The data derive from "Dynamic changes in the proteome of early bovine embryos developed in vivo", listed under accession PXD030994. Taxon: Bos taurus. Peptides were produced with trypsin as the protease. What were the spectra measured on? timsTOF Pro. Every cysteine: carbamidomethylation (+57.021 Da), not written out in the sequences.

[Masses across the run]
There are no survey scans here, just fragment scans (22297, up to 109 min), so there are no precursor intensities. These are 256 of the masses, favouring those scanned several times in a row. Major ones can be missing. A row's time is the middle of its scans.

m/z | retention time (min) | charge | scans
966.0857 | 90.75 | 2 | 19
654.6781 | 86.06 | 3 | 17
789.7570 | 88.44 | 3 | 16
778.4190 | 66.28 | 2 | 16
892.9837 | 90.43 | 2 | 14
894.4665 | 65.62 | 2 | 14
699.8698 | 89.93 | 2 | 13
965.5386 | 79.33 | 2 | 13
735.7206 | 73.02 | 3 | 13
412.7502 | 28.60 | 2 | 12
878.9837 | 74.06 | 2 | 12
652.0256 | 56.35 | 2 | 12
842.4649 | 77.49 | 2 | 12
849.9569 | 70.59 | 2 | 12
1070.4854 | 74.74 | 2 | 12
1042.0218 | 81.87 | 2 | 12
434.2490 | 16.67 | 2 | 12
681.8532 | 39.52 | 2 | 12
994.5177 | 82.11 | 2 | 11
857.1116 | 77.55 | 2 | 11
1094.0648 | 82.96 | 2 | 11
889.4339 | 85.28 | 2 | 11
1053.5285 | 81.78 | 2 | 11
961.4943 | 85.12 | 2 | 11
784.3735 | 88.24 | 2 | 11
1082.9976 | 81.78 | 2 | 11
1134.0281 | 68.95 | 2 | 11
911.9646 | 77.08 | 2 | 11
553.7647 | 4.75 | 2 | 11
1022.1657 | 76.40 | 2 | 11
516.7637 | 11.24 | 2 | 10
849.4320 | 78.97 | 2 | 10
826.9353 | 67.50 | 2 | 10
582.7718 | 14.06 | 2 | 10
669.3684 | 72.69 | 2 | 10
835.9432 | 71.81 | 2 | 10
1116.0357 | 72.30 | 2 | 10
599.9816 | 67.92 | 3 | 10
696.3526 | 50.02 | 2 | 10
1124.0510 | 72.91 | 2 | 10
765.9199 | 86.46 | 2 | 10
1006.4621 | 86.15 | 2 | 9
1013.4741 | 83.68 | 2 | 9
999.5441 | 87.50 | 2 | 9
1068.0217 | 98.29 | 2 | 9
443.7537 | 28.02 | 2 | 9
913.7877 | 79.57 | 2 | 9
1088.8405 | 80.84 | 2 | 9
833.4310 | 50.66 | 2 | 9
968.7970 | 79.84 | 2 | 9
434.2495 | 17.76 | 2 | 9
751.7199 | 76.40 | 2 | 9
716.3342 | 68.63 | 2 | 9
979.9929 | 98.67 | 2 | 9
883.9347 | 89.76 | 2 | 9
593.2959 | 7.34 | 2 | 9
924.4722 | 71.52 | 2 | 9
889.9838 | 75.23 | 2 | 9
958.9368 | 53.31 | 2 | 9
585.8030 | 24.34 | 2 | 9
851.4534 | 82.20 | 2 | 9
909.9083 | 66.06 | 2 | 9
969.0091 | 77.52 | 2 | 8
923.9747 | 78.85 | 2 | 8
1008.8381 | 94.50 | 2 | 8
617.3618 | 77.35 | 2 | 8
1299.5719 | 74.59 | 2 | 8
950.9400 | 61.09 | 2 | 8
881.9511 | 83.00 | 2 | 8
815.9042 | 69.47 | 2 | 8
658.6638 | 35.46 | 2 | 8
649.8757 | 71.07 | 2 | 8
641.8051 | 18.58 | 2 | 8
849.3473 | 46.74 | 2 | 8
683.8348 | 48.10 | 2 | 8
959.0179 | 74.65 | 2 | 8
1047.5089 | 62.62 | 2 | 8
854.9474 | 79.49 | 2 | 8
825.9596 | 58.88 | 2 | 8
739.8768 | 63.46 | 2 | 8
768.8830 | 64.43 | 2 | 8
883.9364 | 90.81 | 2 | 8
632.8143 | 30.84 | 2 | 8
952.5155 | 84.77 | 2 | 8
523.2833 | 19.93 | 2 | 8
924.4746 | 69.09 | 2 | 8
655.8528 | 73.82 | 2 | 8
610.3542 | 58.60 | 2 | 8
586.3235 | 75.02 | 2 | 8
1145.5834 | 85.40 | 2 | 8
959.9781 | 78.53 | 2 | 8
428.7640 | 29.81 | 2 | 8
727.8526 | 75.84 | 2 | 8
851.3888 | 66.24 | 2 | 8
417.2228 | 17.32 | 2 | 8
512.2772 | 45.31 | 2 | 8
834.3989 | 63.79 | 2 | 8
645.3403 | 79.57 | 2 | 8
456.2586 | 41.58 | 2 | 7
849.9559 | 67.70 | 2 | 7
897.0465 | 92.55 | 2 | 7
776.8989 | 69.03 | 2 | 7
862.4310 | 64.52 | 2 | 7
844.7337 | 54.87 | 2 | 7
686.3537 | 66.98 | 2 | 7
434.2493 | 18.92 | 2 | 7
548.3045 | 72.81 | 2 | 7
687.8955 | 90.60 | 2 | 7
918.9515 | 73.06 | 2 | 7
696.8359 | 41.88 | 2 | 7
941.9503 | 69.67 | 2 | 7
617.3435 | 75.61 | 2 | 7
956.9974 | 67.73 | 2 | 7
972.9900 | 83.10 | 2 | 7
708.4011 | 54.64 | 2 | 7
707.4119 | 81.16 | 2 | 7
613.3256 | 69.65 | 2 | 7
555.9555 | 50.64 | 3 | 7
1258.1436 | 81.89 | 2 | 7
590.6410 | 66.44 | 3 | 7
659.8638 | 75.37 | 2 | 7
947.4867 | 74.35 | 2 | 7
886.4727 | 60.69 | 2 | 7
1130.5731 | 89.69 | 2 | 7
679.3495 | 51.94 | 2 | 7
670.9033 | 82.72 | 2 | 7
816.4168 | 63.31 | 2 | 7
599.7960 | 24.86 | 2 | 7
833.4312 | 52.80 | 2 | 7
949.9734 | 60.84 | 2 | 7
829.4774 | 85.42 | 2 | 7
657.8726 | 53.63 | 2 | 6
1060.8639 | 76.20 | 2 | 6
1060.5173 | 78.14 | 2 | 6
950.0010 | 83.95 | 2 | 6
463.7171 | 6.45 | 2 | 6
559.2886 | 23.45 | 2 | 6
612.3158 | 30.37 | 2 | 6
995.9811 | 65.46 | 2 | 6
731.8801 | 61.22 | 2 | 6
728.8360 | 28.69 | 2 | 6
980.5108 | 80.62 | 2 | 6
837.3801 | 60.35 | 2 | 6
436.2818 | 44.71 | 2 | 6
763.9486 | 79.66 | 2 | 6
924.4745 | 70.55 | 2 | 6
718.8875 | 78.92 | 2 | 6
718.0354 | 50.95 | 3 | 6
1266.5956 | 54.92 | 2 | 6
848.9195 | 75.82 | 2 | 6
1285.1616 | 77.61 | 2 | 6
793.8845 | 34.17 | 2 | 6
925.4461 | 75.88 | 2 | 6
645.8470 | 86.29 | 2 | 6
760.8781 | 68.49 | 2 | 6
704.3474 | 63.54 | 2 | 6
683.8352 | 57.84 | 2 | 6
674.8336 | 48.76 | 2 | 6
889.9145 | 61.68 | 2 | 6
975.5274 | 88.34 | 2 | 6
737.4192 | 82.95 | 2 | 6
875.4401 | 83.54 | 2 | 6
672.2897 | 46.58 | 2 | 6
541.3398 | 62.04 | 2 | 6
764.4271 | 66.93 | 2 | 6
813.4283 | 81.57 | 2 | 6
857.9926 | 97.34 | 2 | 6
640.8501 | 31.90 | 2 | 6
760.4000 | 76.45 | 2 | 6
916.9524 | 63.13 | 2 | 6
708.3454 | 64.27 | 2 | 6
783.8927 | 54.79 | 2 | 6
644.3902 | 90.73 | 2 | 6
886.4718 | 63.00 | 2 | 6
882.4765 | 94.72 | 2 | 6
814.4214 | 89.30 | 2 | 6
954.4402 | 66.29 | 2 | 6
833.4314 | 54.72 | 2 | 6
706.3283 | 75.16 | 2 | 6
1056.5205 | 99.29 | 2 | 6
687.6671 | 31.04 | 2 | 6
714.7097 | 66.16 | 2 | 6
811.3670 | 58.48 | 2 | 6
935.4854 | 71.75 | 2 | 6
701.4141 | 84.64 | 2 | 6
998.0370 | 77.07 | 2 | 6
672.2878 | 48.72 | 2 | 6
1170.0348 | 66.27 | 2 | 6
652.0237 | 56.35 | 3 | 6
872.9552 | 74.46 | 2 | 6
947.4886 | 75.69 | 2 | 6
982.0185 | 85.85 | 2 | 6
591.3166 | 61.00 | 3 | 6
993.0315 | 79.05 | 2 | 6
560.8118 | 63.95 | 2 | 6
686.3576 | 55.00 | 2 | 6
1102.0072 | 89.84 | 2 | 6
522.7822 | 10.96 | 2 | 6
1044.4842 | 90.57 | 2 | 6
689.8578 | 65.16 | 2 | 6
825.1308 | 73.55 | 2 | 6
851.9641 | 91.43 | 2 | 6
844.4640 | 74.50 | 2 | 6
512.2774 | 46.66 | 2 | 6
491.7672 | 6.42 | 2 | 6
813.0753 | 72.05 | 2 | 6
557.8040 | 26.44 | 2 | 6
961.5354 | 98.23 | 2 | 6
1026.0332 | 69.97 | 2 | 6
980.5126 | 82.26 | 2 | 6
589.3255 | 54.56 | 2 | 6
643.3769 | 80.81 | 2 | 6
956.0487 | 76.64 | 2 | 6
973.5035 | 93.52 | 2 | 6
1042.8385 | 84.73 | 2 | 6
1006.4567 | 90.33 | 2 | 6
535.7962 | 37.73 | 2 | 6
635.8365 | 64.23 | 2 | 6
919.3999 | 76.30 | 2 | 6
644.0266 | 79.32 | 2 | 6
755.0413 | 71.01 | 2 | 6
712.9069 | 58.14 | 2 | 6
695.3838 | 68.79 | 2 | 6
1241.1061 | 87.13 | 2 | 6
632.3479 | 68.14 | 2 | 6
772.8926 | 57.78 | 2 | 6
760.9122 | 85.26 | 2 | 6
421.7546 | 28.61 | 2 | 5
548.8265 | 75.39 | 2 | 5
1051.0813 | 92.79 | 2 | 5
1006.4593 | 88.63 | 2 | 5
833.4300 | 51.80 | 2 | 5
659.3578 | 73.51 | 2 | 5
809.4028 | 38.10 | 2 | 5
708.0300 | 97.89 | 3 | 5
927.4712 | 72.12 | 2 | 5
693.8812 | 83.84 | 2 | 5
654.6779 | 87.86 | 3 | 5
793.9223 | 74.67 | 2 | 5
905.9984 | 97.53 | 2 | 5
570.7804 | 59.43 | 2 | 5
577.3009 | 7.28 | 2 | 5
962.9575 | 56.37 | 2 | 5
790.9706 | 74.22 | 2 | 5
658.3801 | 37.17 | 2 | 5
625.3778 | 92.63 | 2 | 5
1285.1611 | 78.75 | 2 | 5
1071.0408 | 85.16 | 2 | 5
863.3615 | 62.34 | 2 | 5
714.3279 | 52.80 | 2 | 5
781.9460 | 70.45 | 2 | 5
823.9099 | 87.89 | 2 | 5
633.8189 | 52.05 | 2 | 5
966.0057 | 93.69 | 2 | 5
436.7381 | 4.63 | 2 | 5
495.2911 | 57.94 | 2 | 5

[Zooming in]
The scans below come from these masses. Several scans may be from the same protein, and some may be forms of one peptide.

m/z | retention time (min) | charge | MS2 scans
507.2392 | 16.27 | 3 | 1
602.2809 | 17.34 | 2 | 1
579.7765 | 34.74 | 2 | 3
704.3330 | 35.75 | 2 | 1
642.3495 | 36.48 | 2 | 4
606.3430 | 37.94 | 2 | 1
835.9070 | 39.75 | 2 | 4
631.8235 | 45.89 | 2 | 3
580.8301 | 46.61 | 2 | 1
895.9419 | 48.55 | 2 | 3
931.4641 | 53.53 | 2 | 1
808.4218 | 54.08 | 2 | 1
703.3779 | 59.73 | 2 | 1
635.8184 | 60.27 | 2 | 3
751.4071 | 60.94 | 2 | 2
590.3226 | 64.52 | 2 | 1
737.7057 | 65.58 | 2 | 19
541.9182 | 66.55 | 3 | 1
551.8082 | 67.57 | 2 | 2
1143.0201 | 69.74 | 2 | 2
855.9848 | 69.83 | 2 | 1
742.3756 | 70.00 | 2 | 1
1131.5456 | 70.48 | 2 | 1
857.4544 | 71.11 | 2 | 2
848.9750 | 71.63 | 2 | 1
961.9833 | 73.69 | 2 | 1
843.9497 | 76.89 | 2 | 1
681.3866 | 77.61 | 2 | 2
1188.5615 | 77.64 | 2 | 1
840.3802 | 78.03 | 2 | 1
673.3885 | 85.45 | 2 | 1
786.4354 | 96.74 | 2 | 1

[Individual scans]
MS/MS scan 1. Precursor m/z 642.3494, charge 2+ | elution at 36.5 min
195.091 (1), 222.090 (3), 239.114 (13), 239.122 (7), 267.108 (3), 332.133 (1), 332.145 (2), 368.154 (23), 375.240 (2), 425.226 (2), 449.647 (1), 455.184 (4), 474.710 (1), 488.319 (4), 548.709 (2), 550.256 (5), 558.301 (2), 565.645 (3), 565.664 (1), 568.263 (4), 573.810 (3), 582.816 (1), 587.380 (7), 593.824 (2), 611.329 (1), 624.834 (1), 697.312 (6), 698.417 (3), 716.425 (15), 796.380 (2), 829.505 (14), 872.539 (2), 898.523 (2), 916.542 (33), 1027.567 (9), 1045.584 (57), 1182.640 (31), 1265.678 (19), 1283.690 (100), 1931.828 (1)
Call: THESLEVLTVR
Confidence: 99%
Protein: NLR family pyrin domain containing 8 (NLRP8, E1BL33)
Peaks accounted for: 1283.690 is p; 1045.584 is y9; 916.542 is y8; 1182.640 is y10; 368.154 is b3; 716.425 is y6; 829.505 is y7; 239.114 is b2; 1027.567 is y9-H2O; 587.380 is y5; 697.312 is b6; 550.256 is b5-H2O; 568.263 is b5; 455.184 is b4; 488.319 is y4; 267.108 is internal-HE; 698.417 is y6-H2O; 898.523 is y8-H2O; 796.380 is b7; 375.240 is y3; 582.816 is y10-H2O 2+

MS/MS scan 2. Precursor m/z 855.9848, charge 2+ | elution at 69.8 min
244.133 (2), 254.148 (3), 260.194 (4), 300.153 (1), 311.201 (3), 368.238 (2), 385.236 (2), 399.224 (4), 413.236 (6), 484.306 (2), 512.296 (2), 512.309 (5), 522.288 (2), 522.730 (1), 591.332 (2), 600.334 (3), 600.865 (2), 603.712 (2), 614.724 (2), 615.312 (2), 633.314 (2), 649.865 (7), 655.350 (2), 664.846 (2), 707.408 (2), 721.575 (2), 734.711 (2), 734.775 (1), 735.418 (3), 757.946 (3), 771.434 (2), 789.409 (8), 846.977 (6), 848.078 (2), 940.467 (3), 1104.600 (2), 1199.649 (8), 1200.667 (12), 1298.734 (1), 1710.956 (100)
Call: ELGIVPTVIRDEELK
Confidence: 90%
Protein: Probable aminopeptidase NPEPL1 (NPEPL1, A0AAF6DME4)
Peaks accounted for: 1710.956 is p; 1199.649 is y10; 789.409 is y6; 649.865 is y11 2+; 413.236 is b4; 846.977 is p-H2O 2+; 512.309 is b5; 260.194 is y2; 600.334 is y10 2+; 633.314 is y5; 591.332 is y10-H2O 2+; 300.153 is b3; 1298.734 is y11

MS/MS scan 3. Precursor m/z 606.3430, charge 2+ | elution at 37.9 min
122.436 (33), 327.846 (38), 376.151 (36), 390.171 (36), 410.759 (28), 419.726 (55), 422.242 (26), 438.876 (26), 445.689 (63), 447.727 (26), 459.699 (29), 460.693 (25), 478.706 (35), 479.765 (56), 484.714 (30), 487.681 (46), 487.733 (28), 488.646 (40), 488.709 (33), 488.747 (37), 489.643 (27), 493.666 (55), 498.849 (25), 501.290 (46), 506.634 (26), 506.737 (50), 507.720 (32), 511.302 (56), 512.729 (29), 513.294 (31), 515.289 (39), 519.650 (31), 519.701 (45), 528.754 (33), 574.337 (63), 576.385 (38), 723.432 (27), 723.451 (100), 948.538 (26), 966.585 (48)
Call: VM[Oxidation]ELLVHLNK
Confidence: 90%
Protein: Proteasome adapter and scaffold protein ECM29 (ECPAS, A0A3Q1MHX1)
Peaks accounted for: 723.451 is y6; 511.302 is y4; 419.726 is b7 2+; 376.151 is b3; 948.538 is y8-NH3

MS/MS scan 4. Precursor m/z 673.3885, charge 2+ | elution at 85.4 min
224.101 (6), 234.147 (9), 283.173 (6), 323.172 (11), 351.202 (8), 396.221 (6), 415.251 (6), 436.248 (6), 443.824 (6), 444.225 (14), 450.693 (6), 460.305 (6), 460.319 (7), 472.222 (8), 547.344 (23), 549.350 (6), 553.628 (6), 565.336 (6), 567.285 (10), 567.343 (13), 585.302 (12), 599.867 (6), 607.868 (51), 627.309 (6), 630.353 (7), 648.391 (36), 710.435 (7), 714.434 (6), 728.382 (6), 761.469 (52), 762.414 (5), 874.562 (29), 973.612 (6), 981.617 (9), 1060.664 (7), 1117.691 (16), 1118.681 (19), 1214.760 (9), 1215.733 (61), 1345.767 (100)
Call: MPGSVLLTSLLSK
Confidence: 99%
Protein: NLR family pyrin domain containing 8 (NLRP8, E1BL33)
Peaks accounted for: 1345.767 is p; 761.469 is y7; 607.868 is y12 2+; 648.391 is y6; 874.562 is y8; 547.344 is y5; 1117.691 is y11; 444.225 is a5; 585.302 is b6; 567.285 is b6-H2O; 234.147 is y2; 472.222 is b5; 1060.664 is y10; 460.319 is y4; 973.612 is y9

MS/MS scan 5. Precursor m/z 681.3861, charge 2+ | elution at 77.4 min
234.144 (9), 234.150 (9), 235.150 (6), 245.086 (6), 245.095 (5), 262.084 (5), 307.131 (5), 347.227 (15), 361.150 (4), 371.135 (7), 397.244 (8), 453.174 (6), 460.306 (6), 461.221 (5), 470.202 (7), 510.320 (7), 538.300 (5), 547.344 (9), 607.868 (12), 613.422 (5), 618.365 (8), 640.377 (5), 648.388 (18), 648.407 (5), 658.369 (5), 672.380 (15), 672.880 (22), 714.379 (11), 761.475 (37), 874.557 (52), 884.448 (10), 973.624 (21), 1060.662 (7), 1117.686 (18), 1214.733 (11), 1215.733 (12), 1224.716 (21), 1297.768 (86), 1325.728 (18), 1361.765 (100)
Relative to scan 4, the neutral mass is about 16.00 Da heavier. Recurring here: scan 4's y5, y6, y7, y8, y9, y10, y11 and y12 2+.
Call: M[Oxidation]PGSVLLTSLLSK
Confidence: 99%
Protein: NLR family pyrin domain containing 8 (NLRP8, E1BL33)
Peaks accounted for: 1361.765 is p; 874.557 is y8; 761.475 is y7; 672.880 is p-NH3 2+; 973.624 is y9; 648.388 is y6; 1117.686 is y11; 672.380 is p-H2O 2+; 347.227 is y3; 1215.733 is y12 M+1; 607.868 is y12 2+; 714.379 is b7; 1214.733 is y12; 884.448 is b9-H2O; 547.344 is y5; 234.144 is y2; 1060.662 is y10; 470.202 is b5-H2O; 371.135 is b4-H2O; 460.306 is y4; 245.095 is b2

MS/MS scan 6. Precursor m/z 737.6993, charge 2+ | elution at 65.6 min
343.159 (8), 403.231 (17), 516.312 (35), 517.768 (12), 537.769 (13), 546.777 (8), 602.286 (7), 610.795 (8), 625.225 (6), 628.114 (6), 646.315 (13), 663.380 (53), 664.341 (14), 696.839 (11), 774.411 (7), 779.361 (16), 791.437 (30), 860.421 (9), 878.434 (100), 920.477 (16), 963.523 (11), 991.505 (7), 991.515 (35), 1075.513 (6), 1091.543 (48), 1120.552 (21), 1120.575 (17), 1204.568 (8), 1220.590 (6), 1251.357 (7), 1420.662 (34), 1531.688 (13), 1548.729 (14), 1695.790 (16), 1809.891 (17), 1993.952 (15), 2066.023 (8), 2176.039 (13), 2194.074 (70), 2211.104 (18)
Call: no confident match

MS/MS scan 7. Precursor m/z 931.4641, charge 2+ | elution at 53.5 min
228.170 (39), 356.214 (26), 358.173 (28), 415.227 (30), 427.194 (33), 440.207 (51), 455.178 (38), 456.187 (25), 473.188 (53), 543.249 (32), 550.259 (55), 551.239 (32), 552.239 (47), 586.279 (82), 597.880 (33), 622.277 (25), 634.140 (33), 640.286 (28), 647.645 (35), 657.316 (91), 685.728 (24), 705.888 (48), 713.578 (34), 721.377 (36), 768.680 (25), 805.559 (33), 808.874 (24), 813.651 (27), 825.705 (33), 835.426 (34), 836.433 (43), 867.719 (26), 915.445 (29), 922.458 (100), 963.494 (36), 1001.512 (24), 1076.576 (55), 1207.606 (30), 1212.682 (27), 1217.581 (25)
Call: QDQTLAELQNNM[Oxidation]TLVK
Confidence: 90%
Protein: Kinesin-like protein KIF20A (KIF20A, Q29RT6)
Peaks accounted for: 922.458 is p-H2O 2+; 657.316 is b6; 586.279 is b5; 1076.576 is y9; 473.188 is b4; 228.170 is y2-H2O; 455.178 is b4-H2O; 721.377 is y6; 963.494 is y8; 835.426 is y7; 640.286 is b6-NH3

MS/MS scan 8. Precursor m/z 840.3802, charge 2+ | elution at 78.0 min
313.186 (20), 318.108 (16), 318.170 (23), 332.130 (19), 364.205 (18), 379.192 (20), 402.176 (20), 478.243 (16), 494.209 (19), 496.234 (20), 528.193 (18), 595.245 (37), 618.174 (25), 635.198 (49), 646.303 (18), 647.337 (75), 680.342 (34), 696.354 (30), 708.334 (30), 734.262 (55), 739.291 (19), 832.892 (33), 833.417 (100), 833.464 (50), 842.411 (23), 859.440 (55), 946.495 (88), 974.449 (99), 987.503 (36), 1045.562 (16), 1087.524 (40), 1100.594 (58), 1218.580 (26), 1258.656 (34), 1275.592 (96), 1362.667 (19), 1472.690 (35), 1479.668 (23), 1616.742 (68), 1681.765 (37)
Call: [Acetyl]-M[Oxidation]QSDDVIWDTLGNK
Confidence: 90%
Protein: Protein MAK16 homolog (MAK16, Q1RML7)
Peaks accounted for: 833.417 is y7; 946.495 is y8; 647.337 is y6; 734.262 is b6; 635.198 is b5; 1472.690 is y13-H2O; 618.174 is b5-NH3; 1362.667 is y12; 318.108 is b2; 1045.562 is y9

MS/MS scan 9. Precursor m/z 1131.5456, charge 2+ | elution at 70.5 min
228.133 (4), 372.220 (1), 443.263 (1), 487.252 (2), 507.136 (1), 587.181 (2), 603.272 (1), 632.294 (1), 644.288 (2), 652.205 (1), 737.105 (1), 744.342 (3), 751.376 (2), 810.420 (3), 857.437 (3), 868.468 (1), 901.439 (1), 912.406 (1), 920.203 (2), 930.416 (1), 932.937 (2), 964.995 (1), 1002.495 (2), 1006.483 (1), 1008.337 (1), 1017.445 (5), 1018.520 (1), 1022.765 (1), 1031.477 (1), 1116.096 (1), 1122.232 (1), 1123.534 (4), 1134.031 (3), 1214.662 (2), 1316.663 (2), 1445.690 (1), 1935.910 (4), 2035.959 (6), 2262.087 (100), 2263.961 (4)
Call: NLVGSGSEIQFLSEAQDDPQK
Confidence: 90%
Protein: UDP-glucuronic acid decarboxylase 1 (UXS1, E1BMI4)
Peaks accounted for: 2262.087 is p; 1017.445 is y9; 1935.910 is y18; 228.133 is b2; 744.342 is b8; 857.437 is b9; 487.252 is y4; 751.376 is y13-NH3 2+; 372.220 is y3; 930.416 is y8; 912.406 is y8-H2O

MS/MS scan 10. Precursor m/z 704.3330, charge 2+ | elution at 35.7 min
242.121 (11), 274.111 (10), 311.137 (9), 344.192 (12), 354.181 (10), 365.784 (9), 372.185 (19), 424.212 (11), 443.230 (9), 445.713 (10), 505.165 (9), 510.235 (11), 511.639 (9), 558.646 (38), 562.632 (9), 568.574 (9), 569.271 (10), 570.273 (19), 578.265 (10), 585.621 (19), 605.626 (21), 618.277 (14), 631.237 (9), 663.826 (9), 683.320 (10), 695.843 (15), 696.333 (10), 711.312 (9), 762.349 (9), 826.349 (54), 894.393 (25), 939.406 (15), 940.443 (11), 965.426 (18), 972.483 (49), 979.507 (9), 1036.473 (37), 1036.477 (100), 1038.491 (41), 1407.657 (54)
Call: VGNTPLDM[Oxidation]NQFR
Confidence: 90%
Protein: Peroxisomal carnitine O-octanoyltransferase (CROT, O19094)
Peaks accounted for: 1036.477 is y8; 826.349 is y6; 1407.657 is p; 972.483 is y8-CH4SO; 372.185 is b4; 344.192 is a4; 510.235 is y8-NH3 2+; 354.181 is b4-H2O; 569.271 is y9 2+; 711.312 is y5; 762.349 is y6-CH4SO; 505.165 is internal-DM[Oxidation]NQ

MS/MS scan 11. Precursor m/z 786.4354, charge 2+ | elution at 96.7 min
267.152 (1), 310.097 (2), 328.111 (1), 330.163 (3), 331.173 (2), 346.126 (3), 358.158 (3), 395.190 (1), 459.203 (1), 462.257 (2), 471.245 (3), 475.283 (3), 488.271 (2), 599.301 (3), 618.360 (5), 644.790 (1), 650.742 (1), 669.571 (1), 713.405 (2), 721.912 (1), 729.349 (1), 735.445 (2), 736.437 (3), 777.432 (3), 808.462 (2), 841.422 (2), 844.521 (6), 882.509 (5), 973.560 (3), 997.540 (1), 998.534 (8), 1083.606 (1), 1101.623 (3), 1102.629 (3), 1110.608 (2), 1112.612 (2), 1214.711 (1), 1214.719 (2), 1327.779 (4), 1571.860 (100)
Call: [Acetyl]-SDILQELLRVSEK
Confidence: 99%
Protein: Inositol polyphosphate 1-phosphatase (INPP1, P21327)
Peaks accounted for: 1571.860 is p; 844.521 is y7; 618.360 is y5; 1327.779 is y11; 973.560 is y8; 599.301 is b5; 777.432 is p-H2O 2+; 330.163 is a3; 471.245 is b4; 358.158 is b3; 1102.629 is y9 M+1; 1101.623 is y9; 1110.608 is b9; 713.405 is y12-NH3 2+; 841.422 is b7; 462.257 is y4; 1083.606 is y9-H2O; 721.912 is y12 2+; 1214.711 is y10

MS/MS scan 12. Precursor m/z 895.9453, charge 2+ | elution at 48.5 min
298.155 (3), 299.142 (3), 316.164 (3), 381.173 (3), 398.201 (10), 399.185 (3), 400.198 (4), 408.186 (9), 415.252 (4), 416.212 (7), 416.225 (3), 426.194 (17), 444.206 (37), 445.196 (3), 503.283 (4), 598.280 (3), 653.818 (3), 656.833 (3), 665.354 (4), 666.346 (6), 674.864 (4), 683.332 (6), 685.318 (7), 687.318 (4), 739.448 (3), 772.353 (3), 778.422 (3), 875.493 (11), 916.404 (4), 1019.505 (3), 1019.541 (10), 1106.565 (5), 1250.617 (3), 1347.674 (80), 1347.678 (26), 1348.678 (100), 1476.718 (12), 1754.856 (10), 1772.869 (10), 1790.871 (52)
Call: WKEPGPGGPQNLSGPGGR
Confidence: 60%
Runners-up: something else, probability 40%
Protein: Nonsense-mediated mRNA decay factor SMG9 (SMG9, Q2YDD2), if the peptide is right
Peaks accounted for: 1348.678 is b13; 1347.678 is y15; 1476.718 is y16; 1250.617 is y14; 416.225 is a3; 298.155 is b2-NH3

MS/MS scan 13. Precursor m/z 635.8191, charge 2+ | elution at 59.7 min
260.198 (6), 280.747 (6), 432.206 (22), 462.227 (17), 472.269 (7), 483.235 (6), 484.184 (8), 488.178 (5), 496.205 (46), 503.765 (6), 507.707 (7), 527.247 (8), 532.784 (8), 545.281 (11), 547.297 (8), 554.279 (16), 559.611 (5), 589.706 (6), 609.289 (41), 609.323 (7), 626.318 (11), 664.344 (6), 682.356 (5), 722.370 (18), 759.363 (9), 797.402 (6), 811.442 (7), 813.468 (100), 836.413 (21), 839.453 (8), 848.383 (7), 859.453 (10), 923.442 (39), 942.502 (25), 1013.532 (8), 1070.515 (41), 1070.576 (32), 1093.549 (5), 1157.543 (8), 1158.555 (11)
Call: ISFSNIISDM[Oxidation]K
Confidence: 50%
Runners-up: LSFSNIISDM[Oxidation]K, probability 50%
Protein: Small ribosomal subunit protein mS31 (MRPS31, P82925)
Peaks accounted for (best match): 496.205 is y4; 609.289 is y5; 1070.515 is y9; 923.442 is y8; 432.206 is y4-CH4SO; 836.413 is y7; 722.370 is y6; 462.227 is y8 2+; 1158.555 is y10 M+1; 859.453 is y8-CH4SO; 1157.543 is y10; 527.247 is y9-NH3 2+; 1093.549 is y10-CH4SO

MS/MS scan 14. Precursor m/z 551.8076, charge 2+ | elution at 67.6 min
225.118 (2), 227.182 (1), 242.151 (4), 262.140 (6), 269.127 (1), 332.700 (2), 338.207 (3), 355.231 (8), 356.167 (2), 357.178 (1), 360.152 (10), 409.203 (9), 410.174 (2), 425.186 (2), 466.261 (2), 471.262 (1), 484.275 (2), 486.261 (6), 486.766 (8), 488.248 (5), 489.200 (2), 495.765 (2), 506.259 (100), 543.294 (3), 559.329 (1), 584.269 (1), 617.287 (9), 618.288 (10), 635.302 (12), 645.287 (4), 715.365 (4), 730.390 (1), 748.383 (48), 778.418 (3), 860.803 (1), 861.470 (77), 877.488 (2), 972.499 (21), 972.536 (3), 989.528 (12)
Call: LQLLEPFDK
Confidence: 99%
Protein: Aconitate hydratase, mitochondrial (ACO2, P20004)
Peaks accounted for: 506.259 is y4; 861.470 is y7; 748.383 is y6; 972.499 is y8-NH3; 635.302 is y5; 989.528 is y8; 360.152 is internal-PFD; 617.287 is y5-H2O; 409.203 is y3; 355.231 is b3; 486.261 is y8-H2O 2+; 262.140 is y2; 488.248 is y4-H2O; 242.151 is b2; 543.294 is p-NH3 2+; 338.207 is b3-NH3; 484.275 is internal-QLLE; 489.200 is internal-EPFD

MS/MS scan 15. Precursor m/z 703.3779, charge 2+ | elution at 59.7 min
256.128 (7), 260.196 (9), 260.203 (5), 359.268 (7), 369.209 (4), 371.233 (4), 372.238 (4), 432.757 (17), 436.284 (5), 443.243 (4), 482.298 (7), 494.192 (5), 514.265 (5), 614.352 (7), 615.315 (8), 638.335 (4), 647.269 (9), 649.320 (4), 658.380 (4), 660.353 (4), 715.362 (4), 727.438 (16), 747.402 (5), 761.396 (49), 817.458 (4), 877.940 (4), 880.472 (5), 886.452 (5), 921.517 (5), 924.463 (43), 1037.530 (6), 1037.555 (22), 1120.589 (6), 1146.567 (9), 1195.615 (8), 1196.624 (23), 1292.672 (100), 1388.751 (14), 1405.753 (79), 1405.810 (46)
Call: LPGTIYTAAEEIK
Confidence: 99%
Protein: Hydroxysteroid dehydrogenase-like protein 2 (HSDL2, A4FUZ6)
Peaks accounted for: 1292.672 is y12; 1405.753 is p; 761.396 is y7; 924.463 is y8; 1037.555 is y9; 260.196 is y2; 1146.567 is b11; 1195.615 is y11; 482.298 is b5; 256.128 is internal-PGT; 1120.589 is y10-H2O; 817.458 is b8; 660.353 is y6; 369.209 is b4; 371.233 is y3-H2O; 638.335 is y12-NH3 2+

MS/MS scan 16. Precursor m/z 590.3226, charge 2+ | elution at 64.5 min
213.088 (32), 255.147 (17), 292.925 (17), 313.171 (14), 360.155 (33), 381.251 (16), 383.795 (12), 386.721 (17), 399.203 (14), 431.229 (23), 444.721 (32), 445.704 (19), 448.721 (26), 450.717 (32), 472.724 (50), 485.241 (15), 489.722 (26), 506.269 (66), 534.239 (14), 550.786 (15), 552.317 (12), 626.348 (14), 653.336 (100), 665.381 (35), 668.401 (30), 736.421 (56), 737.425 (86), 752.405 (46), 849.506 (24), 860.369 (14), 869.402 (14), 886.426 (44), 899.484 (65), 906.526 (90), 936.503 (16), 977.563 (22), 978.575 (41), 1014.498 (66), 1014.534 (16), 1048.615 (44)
Call: MAAGIALELYK
Confidence: 99%
Protein: Carboxypeptidase (SCPEP1, Q2NKZ9)
Peaks accounted for: 906.526 is y8; 736.421 is y6; 665.381 is y5; 849.506 is y7; 977.563 is y9

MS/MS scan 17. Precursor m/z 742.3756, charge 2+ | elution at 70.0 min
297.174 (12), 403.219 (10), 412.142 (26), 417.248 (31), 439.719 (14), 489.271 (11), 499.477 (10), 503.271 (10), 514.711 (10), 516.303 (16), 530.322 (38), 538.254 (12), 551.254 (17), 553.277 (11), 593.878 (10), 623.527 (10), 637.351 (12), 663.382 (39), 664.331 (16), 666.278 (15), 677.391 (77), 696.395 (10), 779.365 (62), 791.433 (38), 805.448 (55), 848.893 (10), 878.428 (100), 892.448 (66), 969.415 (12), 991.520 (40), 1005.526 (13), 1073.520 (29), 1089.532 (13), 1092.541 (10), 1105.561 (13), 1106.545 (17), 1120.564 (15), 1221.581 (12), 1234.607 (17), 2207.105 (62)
Call: unidentified

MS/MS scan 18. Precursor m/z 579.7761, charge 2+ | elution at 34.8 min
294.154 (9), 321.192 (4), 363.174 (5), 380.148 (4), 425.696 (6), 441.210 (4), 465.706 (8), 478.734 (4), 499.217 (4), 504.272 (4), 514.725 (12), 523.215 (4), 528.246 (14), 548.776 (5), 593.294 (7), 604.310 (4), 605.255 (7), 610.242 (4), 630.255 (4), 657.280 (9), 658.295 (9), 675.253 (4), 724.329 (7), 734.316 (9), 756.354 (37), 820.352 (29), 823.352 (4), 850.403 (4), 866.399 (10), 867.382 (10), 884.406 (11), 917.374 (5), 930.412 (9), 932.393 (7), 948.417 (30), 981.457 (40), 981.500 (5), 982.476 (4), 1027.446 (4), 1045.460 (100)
Call: LPQYESFM[Oxidation]K
Confidence: 99%
Protein: Tissue alpha-L-fucosidase (FUCA1, Q2KIM0)
Peaks accounted for: 1045.460 is y8; 981.457 is y8-CH4SO; 756.354 is y6-CH4SO; 948.417 is y7; 820.352 is y6; 528.246 is y4; 514.725 is y8-NH3 2+; 884.406 is y7-CH4SO; 657.280 is y5; 294.154 is y2; 930.412 is y7-H2O; 465.706 is y7-H2O 2+; 593.294 is y5-CH4SO; 605.255 is internal-PQYES; 321.192 is b3-H2O; 441.210 is y3; 1027.446 is y8-H2O

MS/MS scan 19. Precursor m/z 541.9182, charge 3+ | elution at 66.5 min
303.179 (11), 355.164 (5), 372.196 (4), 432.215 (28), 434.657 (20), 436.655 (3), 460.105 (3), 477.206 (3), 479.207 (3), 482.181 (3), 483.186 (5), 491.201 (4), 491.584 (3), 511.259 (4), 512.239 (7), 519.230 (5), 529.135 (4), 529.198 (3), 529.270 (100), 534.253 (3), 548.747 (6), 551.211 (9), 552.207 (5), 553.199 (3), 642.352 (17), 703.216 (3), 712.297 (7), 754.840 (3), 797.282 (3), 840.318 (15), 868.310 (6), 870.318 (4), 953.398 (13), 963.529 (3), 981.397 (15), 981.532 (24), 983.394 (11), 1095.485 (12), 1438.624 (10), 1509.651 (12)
Call: VEFTFPDCVPEGAR
Confidence: 60%
Runners-up: something else, probability 40%
Protein: Aurora kinase A (AURKA, Q2TA06), if the peptide is right
Peaks accounted for: 529.270 is y5; 432.215 is y4; 1095.485 is b9; 303.179 is y3; 512.239 is y5-NH3; 355.164 is internal-PEGA; 511.259 is y5-H2O

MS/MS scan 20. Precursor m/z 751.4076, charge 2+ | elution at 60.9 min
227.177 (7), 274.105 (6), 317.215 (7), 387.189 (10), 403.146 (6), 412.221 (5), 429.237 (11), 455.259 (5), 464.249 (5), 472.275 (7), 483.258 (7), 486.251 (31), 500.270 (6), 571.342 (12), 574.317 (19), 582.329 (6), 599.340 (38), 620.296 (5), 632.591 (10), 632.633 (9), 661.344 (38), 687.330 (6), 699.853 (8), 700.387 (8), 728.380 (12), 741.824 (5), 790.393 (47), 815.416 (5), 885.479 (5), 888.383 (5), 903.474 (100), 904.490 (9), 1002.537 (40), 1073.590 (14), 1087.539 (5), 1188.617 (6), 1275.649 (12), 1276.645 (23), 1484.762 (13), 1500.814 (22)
Call: LLSDAVLESDAAVAK
Confidence: 99%
Protein: Nucleolar RNA helicase 2 (DDX21, A4FV23)
Peaks accounted for: 903.474 is y9; 790.393 is y8; 1002.537 is y10; 661.344 is y7; 599.340 is b6; 574.317 is y6; 1073.590 is y11; 571.342 is a6; 1275.649 is y13; 429.237 is b4; 387.189 is y8-NH3 2+; 317.215 is y3; 472.275 is a5; 227.177 is b2; 500.270 is b5; 1188.617 is y12; 274.105 is internal-SDA; 403.146 is internal-ESDA; 885.479 is y9-H2O

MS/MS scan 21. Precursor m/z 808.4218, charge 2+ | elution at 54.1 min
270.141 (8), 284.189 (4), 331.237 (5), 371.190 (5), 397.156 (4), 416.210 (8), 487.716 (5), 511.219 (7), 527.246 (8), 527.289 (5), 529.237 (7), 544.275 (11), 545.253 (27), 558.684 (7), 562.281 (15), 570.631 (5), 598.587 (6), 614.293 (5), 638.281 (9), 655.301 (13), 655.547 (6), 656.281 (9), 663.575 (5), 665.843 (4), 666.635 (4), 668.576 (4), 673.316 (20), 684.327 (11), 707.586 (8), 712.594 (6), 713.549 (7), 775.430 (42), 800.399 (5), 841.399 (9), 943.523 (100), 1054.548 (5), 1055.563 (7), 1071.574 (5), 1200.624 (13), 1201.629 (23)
Call: SSLQEQPAPAEFALK
Confidence: 90%
Protein: Ubiquinone biosynthesis O-methyltransferase, mitochondrial (COQ3, Q3T131)
Peaks accounted for: 943.523 is y9; 775.430 is y7; 545.253 is b5; 673.316 is b6; 655.301 is b6-H2O; 1200.624 is y11; 841.399 is b8; 656.281 is b6-NH3; 416.210 is b4; 527.246 is b5-H2O; 270.141 is b3-H2O; 331.237 is y3; 1071.574 is y10; 371.190 is internal-LQE; 1054.548 is y10-NH3; 527.289 is y10-H2O 2+

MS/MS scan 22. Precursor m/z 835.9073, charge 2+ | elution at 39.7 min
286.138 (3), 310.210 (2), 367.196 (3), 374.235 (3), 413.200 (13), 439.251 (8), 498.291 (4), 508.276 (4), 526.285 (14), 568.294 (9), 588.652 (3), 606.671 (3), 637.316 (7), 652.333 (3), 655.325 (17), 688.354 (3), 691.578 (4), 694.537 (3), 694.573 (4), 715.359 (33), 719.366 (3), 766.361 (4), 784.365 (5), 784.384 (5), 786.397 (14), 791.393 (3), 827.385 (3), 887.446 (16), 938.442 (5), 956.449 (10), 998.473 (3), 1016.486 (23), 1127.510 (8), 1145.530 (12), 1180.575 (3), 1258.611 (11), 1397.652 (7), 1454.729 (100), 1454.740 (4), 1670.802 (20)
Call: SEPVLEETAPEDVQK
Confidence: 99%
Protein: Ras GTPase-activating protein-binding protein 1 (G3BP1, Q32LC7)
Peaks accounted for: 715.359 is y6; 1016.486 is y9; 1670.802 is p; 655.325 is b6; 887.446 is y8; 786.397 is y7; 526.285 is b5; 413.200 is b4; 1145.530 is y10; 1258.611 is y11; 956.449 is b9; 568.294 is internal-PVLEE; 1127.510 is y10-H2O; 439.251 is internal-EPVL; 637.316 is b6-H2O; 938.442 is b9-H2O; 784.365 is b7; 498.291 is a5; 766.361 is b7-H2O; 508.276 is b5-H2O; 1454.740 is y13; 374.235 is y3; 827.385 is p-NH3 2+; 719.366 is y13-NH3 2+; 286.138 is a3; 998.473 is y9-H2O; 310.210 is internal-PVL

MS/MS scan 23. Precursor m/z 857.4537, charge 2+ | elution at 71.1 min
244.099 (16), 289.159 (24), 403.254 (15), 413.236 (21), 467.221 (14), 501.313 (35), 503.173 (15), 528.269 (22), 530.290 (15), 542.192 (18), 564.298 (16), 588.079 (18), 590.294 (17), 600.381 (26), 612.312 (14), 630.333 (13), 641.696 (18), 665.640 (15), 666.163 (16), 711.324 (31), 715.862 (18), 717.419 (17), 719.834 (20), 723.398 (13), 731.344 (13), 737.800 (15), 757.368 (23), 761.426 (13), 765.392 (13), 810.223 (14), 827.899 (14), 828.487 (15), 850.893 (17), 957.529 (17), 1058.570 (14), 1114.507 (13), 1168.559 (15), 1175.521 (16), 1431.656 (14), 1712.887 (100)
Call: LAVEDGATEIDVVINR
Confidence: 99%
Protein: Deoxyribose-phosphate aldolase (DERA, Q3T0V9)
Peaks accounted for: 501.313 is y4; 600.381 is y5; 289.159 is y2; 757.368 is b8; 528.269 is b5; 413.236 is b4; 715.862 is y13 2+; 957.529 is y8; 828.487 is y7; 1058.570 is y9; 1114.507 is b11; 765.392 is y14 2+

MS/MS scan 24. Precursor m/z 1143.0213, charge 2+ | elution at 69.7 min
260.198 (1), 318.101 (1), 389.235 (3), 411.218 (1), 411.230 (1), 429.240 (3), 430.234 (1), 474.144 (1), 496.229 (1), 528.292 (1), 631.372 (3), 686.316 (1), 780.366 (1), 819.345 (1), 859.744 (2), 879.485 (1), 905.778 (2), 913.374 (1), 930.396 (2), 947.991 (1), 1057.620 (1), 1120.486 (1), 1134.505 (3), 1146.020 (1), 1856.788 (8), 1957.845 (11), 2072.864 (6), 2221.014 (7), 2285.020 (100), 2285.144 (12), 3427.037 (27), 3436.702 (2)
Call: IVDTPCNEM[Oxidation]NTDTFLEEIK
Confidence: 90%
Protein: Probable aminopeptidase NPEPL1 (NPEPL1, A0AAF6DME4)
Peaks accounted for: 2285.020 is p; 1957.845 is y16; 1856.788 is y15; 2072.864 is y17; 1134.505 is p-NH3 2+; 389.235 is y3; 631.372 is y5; 429.240 is b4; 879.485 is y7; 411.218 is b4-H2O; 686.316 is b6; 260.198 is y2

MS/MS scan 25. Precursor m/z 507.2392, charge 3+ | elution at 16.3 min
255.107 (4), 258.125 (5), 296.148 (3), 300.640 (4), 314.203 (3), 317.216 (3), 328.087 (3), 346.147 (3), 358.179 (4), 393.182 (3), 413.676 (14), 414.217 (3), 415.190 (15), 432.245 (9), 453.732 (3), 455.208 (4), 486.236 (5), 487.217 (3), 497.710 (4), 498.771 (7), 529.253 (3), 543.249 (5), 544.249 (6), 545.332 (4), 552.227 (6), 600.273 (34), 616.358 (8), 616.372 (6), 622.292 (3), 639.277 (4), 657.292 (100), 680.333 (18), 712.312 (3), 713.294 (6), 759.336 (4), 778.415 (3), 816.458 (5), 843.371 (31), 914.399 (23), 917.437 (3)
Call: unidentified

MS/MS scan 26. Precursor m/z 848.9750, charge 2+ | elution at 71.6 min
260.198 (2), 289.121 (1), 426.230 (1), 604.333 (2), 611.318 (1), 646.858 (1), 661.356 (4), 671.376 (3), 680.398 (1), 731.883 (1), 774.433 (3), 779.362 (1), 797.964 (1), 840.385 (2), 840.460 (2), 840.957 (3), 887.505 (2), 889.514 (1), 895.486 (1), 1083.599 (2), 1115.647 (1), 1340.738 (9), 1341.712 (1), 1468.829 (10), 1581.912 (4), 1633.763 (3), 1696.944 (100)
Call: DIKPENLLLGSAGELK
Confidence: 99%
Protein: Aurora kinase A (AURKA, Q2TA06)
Peaks accounted for: 1696.944 is p; 1468.829 is y14; 1340.738 is y13; 1581.912 is y15; 661.356 is y7; 774.433 is y8; 840.957 is p-NH3 2+ M+1; 604.333 is y6; 887.505 is y9; 840.460 is p-NH3 2+; 260.198 is y2; 680.398 is internal-PENLLL

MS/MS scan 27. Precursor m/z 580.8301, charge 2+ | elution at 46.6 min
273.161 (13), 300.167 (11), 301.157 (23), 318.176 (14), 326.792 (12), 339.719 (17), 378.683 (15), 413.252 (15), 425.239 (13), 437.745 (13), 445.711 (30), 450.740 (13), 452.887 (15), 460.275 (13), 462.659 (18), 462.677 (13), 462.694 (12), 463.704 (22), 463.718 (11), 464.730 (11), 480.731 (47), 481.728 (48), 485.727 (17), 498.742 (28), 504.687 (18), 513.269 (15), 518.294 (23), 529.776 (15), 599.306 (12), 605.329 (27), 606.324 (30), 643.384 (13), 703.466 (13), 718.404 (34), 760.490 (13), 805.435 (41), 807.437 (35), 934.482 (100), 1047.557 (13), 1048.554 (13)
Call: LLESISSLNGK
Confidence: 99%
Protein: U3 small nucleolar RNA-associated protein 14 homolog A (UTP14A, Q3T0Q8)
Peaks accounted for: 934.482 is y9; 805.435 is y8; 718.404 is y7; 605.329 is y6; 518.294 is y5; 413.252 is y4-H2O; 318.176 is y3; 1048.554 is y10 M+1; 425.239 is b4-H2O; 1047.557 is y10; 300.167 is y3-H2O

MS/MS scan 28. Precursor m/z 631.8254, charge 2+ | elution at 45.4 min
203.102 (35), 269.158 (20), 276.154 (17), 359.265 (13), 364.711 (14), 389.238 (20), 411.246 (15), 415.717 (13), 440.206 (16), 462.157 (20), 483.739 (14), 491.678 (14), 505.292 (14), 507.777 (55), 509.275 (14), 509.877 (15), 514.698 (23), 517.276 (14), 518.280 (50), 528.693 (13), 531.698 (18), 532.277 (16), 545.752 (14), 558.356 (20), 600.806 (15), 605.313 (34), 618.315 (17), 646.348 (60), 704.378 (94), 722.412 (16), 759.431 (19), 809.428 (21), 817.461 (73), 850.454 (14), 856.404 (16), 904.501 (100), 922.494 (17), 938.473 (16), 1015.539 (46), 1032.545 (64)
Call: TEQSLVSELEK
Confidence: 99%
Protein: Leucine zipper protein 1 (A0AAA9S794)
Peaks accounted for: 904.501 is y8; 704.378 is y6; 817.461 is y7; 1032.545 is y9; 507.777 is y9-H2O 2+; 518.280 is y4; 203.102 is a2; 605.313 is y5; 389.238 is y3; 276.154 is y2; 856.404 is b8-H2O

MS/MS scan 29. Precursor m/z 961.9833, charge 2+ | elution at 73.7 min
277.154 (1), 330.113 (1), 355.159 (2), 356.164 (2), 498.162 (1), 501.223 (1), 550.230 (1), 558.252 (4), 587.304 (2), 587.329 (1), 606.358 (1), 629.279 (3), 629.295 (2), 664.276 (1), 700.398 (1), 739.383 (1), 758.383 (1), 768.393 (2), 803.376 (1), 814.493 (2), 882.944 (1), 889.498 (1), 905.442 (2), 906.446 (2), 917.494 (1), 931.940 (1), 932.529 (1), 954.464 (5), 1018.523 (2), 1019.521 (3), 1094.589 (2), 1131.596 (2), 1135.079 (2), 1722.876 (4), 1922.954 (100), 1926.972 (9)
Call: [Acetyl]-GTTAQGPIHLLELCDQK
Confidence: 90%
Protein: Inner centromere protein (INCENP, A0AAA9TVV0)
Peaks accounted for: 1922.954 is p; 558.252 is b6; 1722.876 is y15; 906.446 is b9 M+1; 905.442 is b9; 1018.523 is b10; 768.393 is b8; 355.159 is b4-H2O; 1131.596 is b11; 550.230 is y4; 501.223 is b5; 758.383 is b14-H2O 2+

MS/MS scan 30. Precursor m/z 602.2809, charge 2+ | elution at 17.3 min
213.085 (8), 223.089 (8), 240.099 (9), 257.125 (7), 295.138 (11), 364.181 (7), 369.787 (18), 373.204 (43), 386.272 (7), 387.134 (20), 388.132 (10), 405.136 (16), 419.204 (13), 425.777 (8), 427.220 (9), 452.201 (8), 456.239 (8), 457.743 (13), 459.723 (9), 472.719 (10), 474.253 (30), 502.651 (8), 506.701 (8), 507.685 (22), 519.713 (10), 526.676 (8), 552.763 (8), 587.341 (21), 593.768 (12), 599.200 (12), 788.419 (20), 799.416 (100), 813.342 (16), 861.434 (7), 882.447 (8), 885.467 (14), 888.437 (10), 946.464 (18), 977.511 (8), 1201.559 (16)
Call: EQM[Oxidation]PDITPEK
Confidence: 99%
Protein: ULBP15 (ULBP15, Q09YM4)
Peaks accounted for: 799.416 is y7; 373.204 is y3; 474.253 is y4; 587.341 is y5; 387.134 is b3-H2O; 946.464 is y8; 405.136 is b3; 813.342 is b7-H2O; 599.200 is b5-H2O; 593.768 is p-NH3 2+; 240.099 is b2-H2O; 427.220 is internal-PDIT; 456.239 is y4-H2O; 882.447 is y8-CH4SO; 213.085 is internal-PD

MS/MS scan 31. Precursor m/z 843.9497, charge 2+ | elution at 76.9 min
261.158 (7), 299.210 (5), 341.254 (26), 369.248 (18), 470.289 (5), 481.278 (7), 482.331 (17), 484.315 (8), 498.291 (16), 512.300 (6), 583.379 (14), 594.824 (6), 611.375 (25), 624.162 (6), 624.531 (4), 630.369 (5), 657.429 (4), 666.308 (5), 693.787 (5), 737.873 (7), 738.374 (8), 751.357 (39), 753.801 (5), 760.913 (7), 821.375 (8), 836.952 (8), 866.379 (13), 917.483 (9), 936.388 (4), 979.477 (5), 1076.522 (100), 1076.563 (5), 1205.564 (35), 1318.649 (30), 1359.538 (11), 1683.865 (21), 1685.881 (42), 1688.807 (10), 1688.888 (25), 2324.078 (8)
Call: VIGVLEPLDPENYTK
Confidence: 99%
Protein: Elongation factor G, mitochondrial (GFM1, A0AAA9TGR1)
Peaks accounted for: 1076.522 is y9; 751.357 is y6; 1205.564 is y10; 1318.649 is y11; 341.254 is a4; 611.375 is b6; 369.248 is b4; 482.331 is b5; 583.379 is a6; 866.379 is y7; 738.374 is y13 2+ M+1; 737.873 is y13 2+; 979.477 is y8; 666.308 is internal-PLDPEN

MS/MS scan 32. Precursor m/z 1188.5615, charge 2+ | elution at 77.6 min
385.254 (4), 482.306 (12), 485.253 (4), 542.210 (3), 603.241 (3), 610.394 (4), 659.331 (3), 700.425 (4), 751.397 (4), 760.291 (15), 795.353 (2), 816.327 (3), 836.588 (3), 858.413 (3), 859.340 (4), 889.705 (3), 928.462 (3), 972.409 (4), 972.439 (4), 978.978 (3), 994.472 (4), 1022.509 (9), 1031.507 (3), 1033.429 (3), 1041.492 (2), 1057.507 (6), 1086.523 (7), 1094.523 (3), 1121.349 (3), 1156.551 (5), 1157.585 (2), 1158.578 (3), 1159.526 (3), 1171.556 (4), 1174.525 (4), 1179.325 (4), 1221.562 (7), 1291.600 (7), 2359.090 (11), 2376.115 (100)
Call: AM[Oxidation]DPEAEVLLAYEM[Oxidation]NGQPLPR
Confidence: 90%
Protein: Sulfite oxidase, mitochondrial (SUOX, Q3MHX0)
Peaks accounted for: 2376.115 is p; 482.306 is y4; 1291.600 is y11; 1057.507 is y9; 1156.551 is b11; 385.254 is y3; 859.340 is b8; 972.439 is b9; 928.462 is y8; 795.353 is b8-CH4SO

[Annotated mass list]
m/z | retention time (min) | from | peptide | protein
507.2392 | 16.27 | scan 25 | unlabelled | -
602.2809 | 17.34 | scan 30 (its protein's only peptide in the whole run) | EQM[Oxidation]PDITPEK | ULBP15 (rests on one peptide)
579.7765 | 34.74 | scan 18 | LPQYESFM[Oxidation]K | FUCA1
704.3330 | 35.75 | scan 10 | VGNTPLDM[Oxidation]NQFR | CROT
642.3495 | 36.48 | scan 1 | THESLEVLTVR | NLRP8
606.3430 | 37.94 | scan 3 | VM[Oxidation]ELLVHLNK | ECPAS
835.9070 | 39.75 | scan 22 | SEPVLEETAPEDVQK | G3BP1
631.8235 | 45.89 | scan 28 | TEQSLVSELEK | Leucine zipper protein 1 (A0AAA9S794)
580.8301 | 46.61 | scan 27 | LLESISSLNGK | UTP14A
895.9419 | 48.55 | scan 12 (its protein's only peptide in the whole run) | WKEPGPGGPQNLSGPGGR (uncertain) | SMG9, if the peptide is right (rests on one peptide)
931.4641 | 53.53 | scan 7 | QDQTLAELQNNM[Oxidation]TLVK | KIF20A
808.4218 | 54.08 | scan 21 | SSLQEQPAPAEFALK | COQ3
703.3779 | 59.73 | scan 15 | LPGTIYTAAEEIK | HSDL2
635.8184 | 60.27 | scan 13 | ISFSNIISDM[Oxidation]K (I or L uncertain) | MRPS31
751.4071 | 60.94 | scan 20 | LLSDAVLESDAAVAK | DDX21
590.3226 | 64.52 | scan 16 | MAAGIALELYK | SCPEP1
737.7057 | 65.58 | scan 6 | unlabelled | -
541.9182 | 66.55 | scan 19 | VEFTFPDCVPEGAR (uncertain) | AURKA, if the peptide is right
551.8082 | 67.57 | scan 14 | LQLLEPFDK | ACO2
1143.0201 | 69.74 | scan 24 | IVDTPCNEM[Oxidation]NTDTFLEEIK | NPEPL1
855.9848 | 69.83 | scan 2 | ELGIVPTVIRDEELK | NPEPL1
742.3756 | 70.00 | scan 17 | unlabelled | -
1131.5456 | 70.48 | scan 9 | NLVGSGSEIQFLSEAQDDPQK | UXS1
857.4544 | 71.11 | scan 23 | LAVEDGATEIDVVINR | DERA
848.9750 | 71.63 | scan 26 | DIKPENLLLGSAGELK | AURKA
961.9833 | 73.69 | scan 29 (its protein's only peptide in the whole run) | [Acetyl]-GTTAQGPIHLLELCDQK | INCENP (rests on one peptide)
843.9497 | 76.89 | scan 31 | VIGVLEPLDPENYTK | GFM1
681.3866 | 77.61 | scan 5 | M[Oxidation]PGSVLLTSLLSK | NLRP8
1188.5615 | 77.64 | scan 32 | AM[Oxidation]DPEAEVLLAYEM[Oxidation]NGQPLPR | SUOX
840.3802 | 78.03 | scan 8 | [Acetyl]-M[Oxidation]QSDDVIWDTLGNK | MAK16
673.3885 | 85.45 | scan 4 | MPGSVLLTSLLSK | NLRP8
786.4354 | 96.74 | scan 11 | [Acetyl]-SDILQELLRVSEK | INPP1

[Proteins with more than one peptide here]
- Scans 1, 4 and 5: 2 peptides of NLR family pyrin domain containing 8 (NLRP8, E1BL33). These scans cover residues 312-324 and 703-713 of its 1061 residues.
- Scans 2 and 24: 2 peptides of Probable aminopeptidase NPEPL1 (NPEPL1, A0AAF6DME4). These scans cover residues 184-202 and 207-221 of its 699 residues.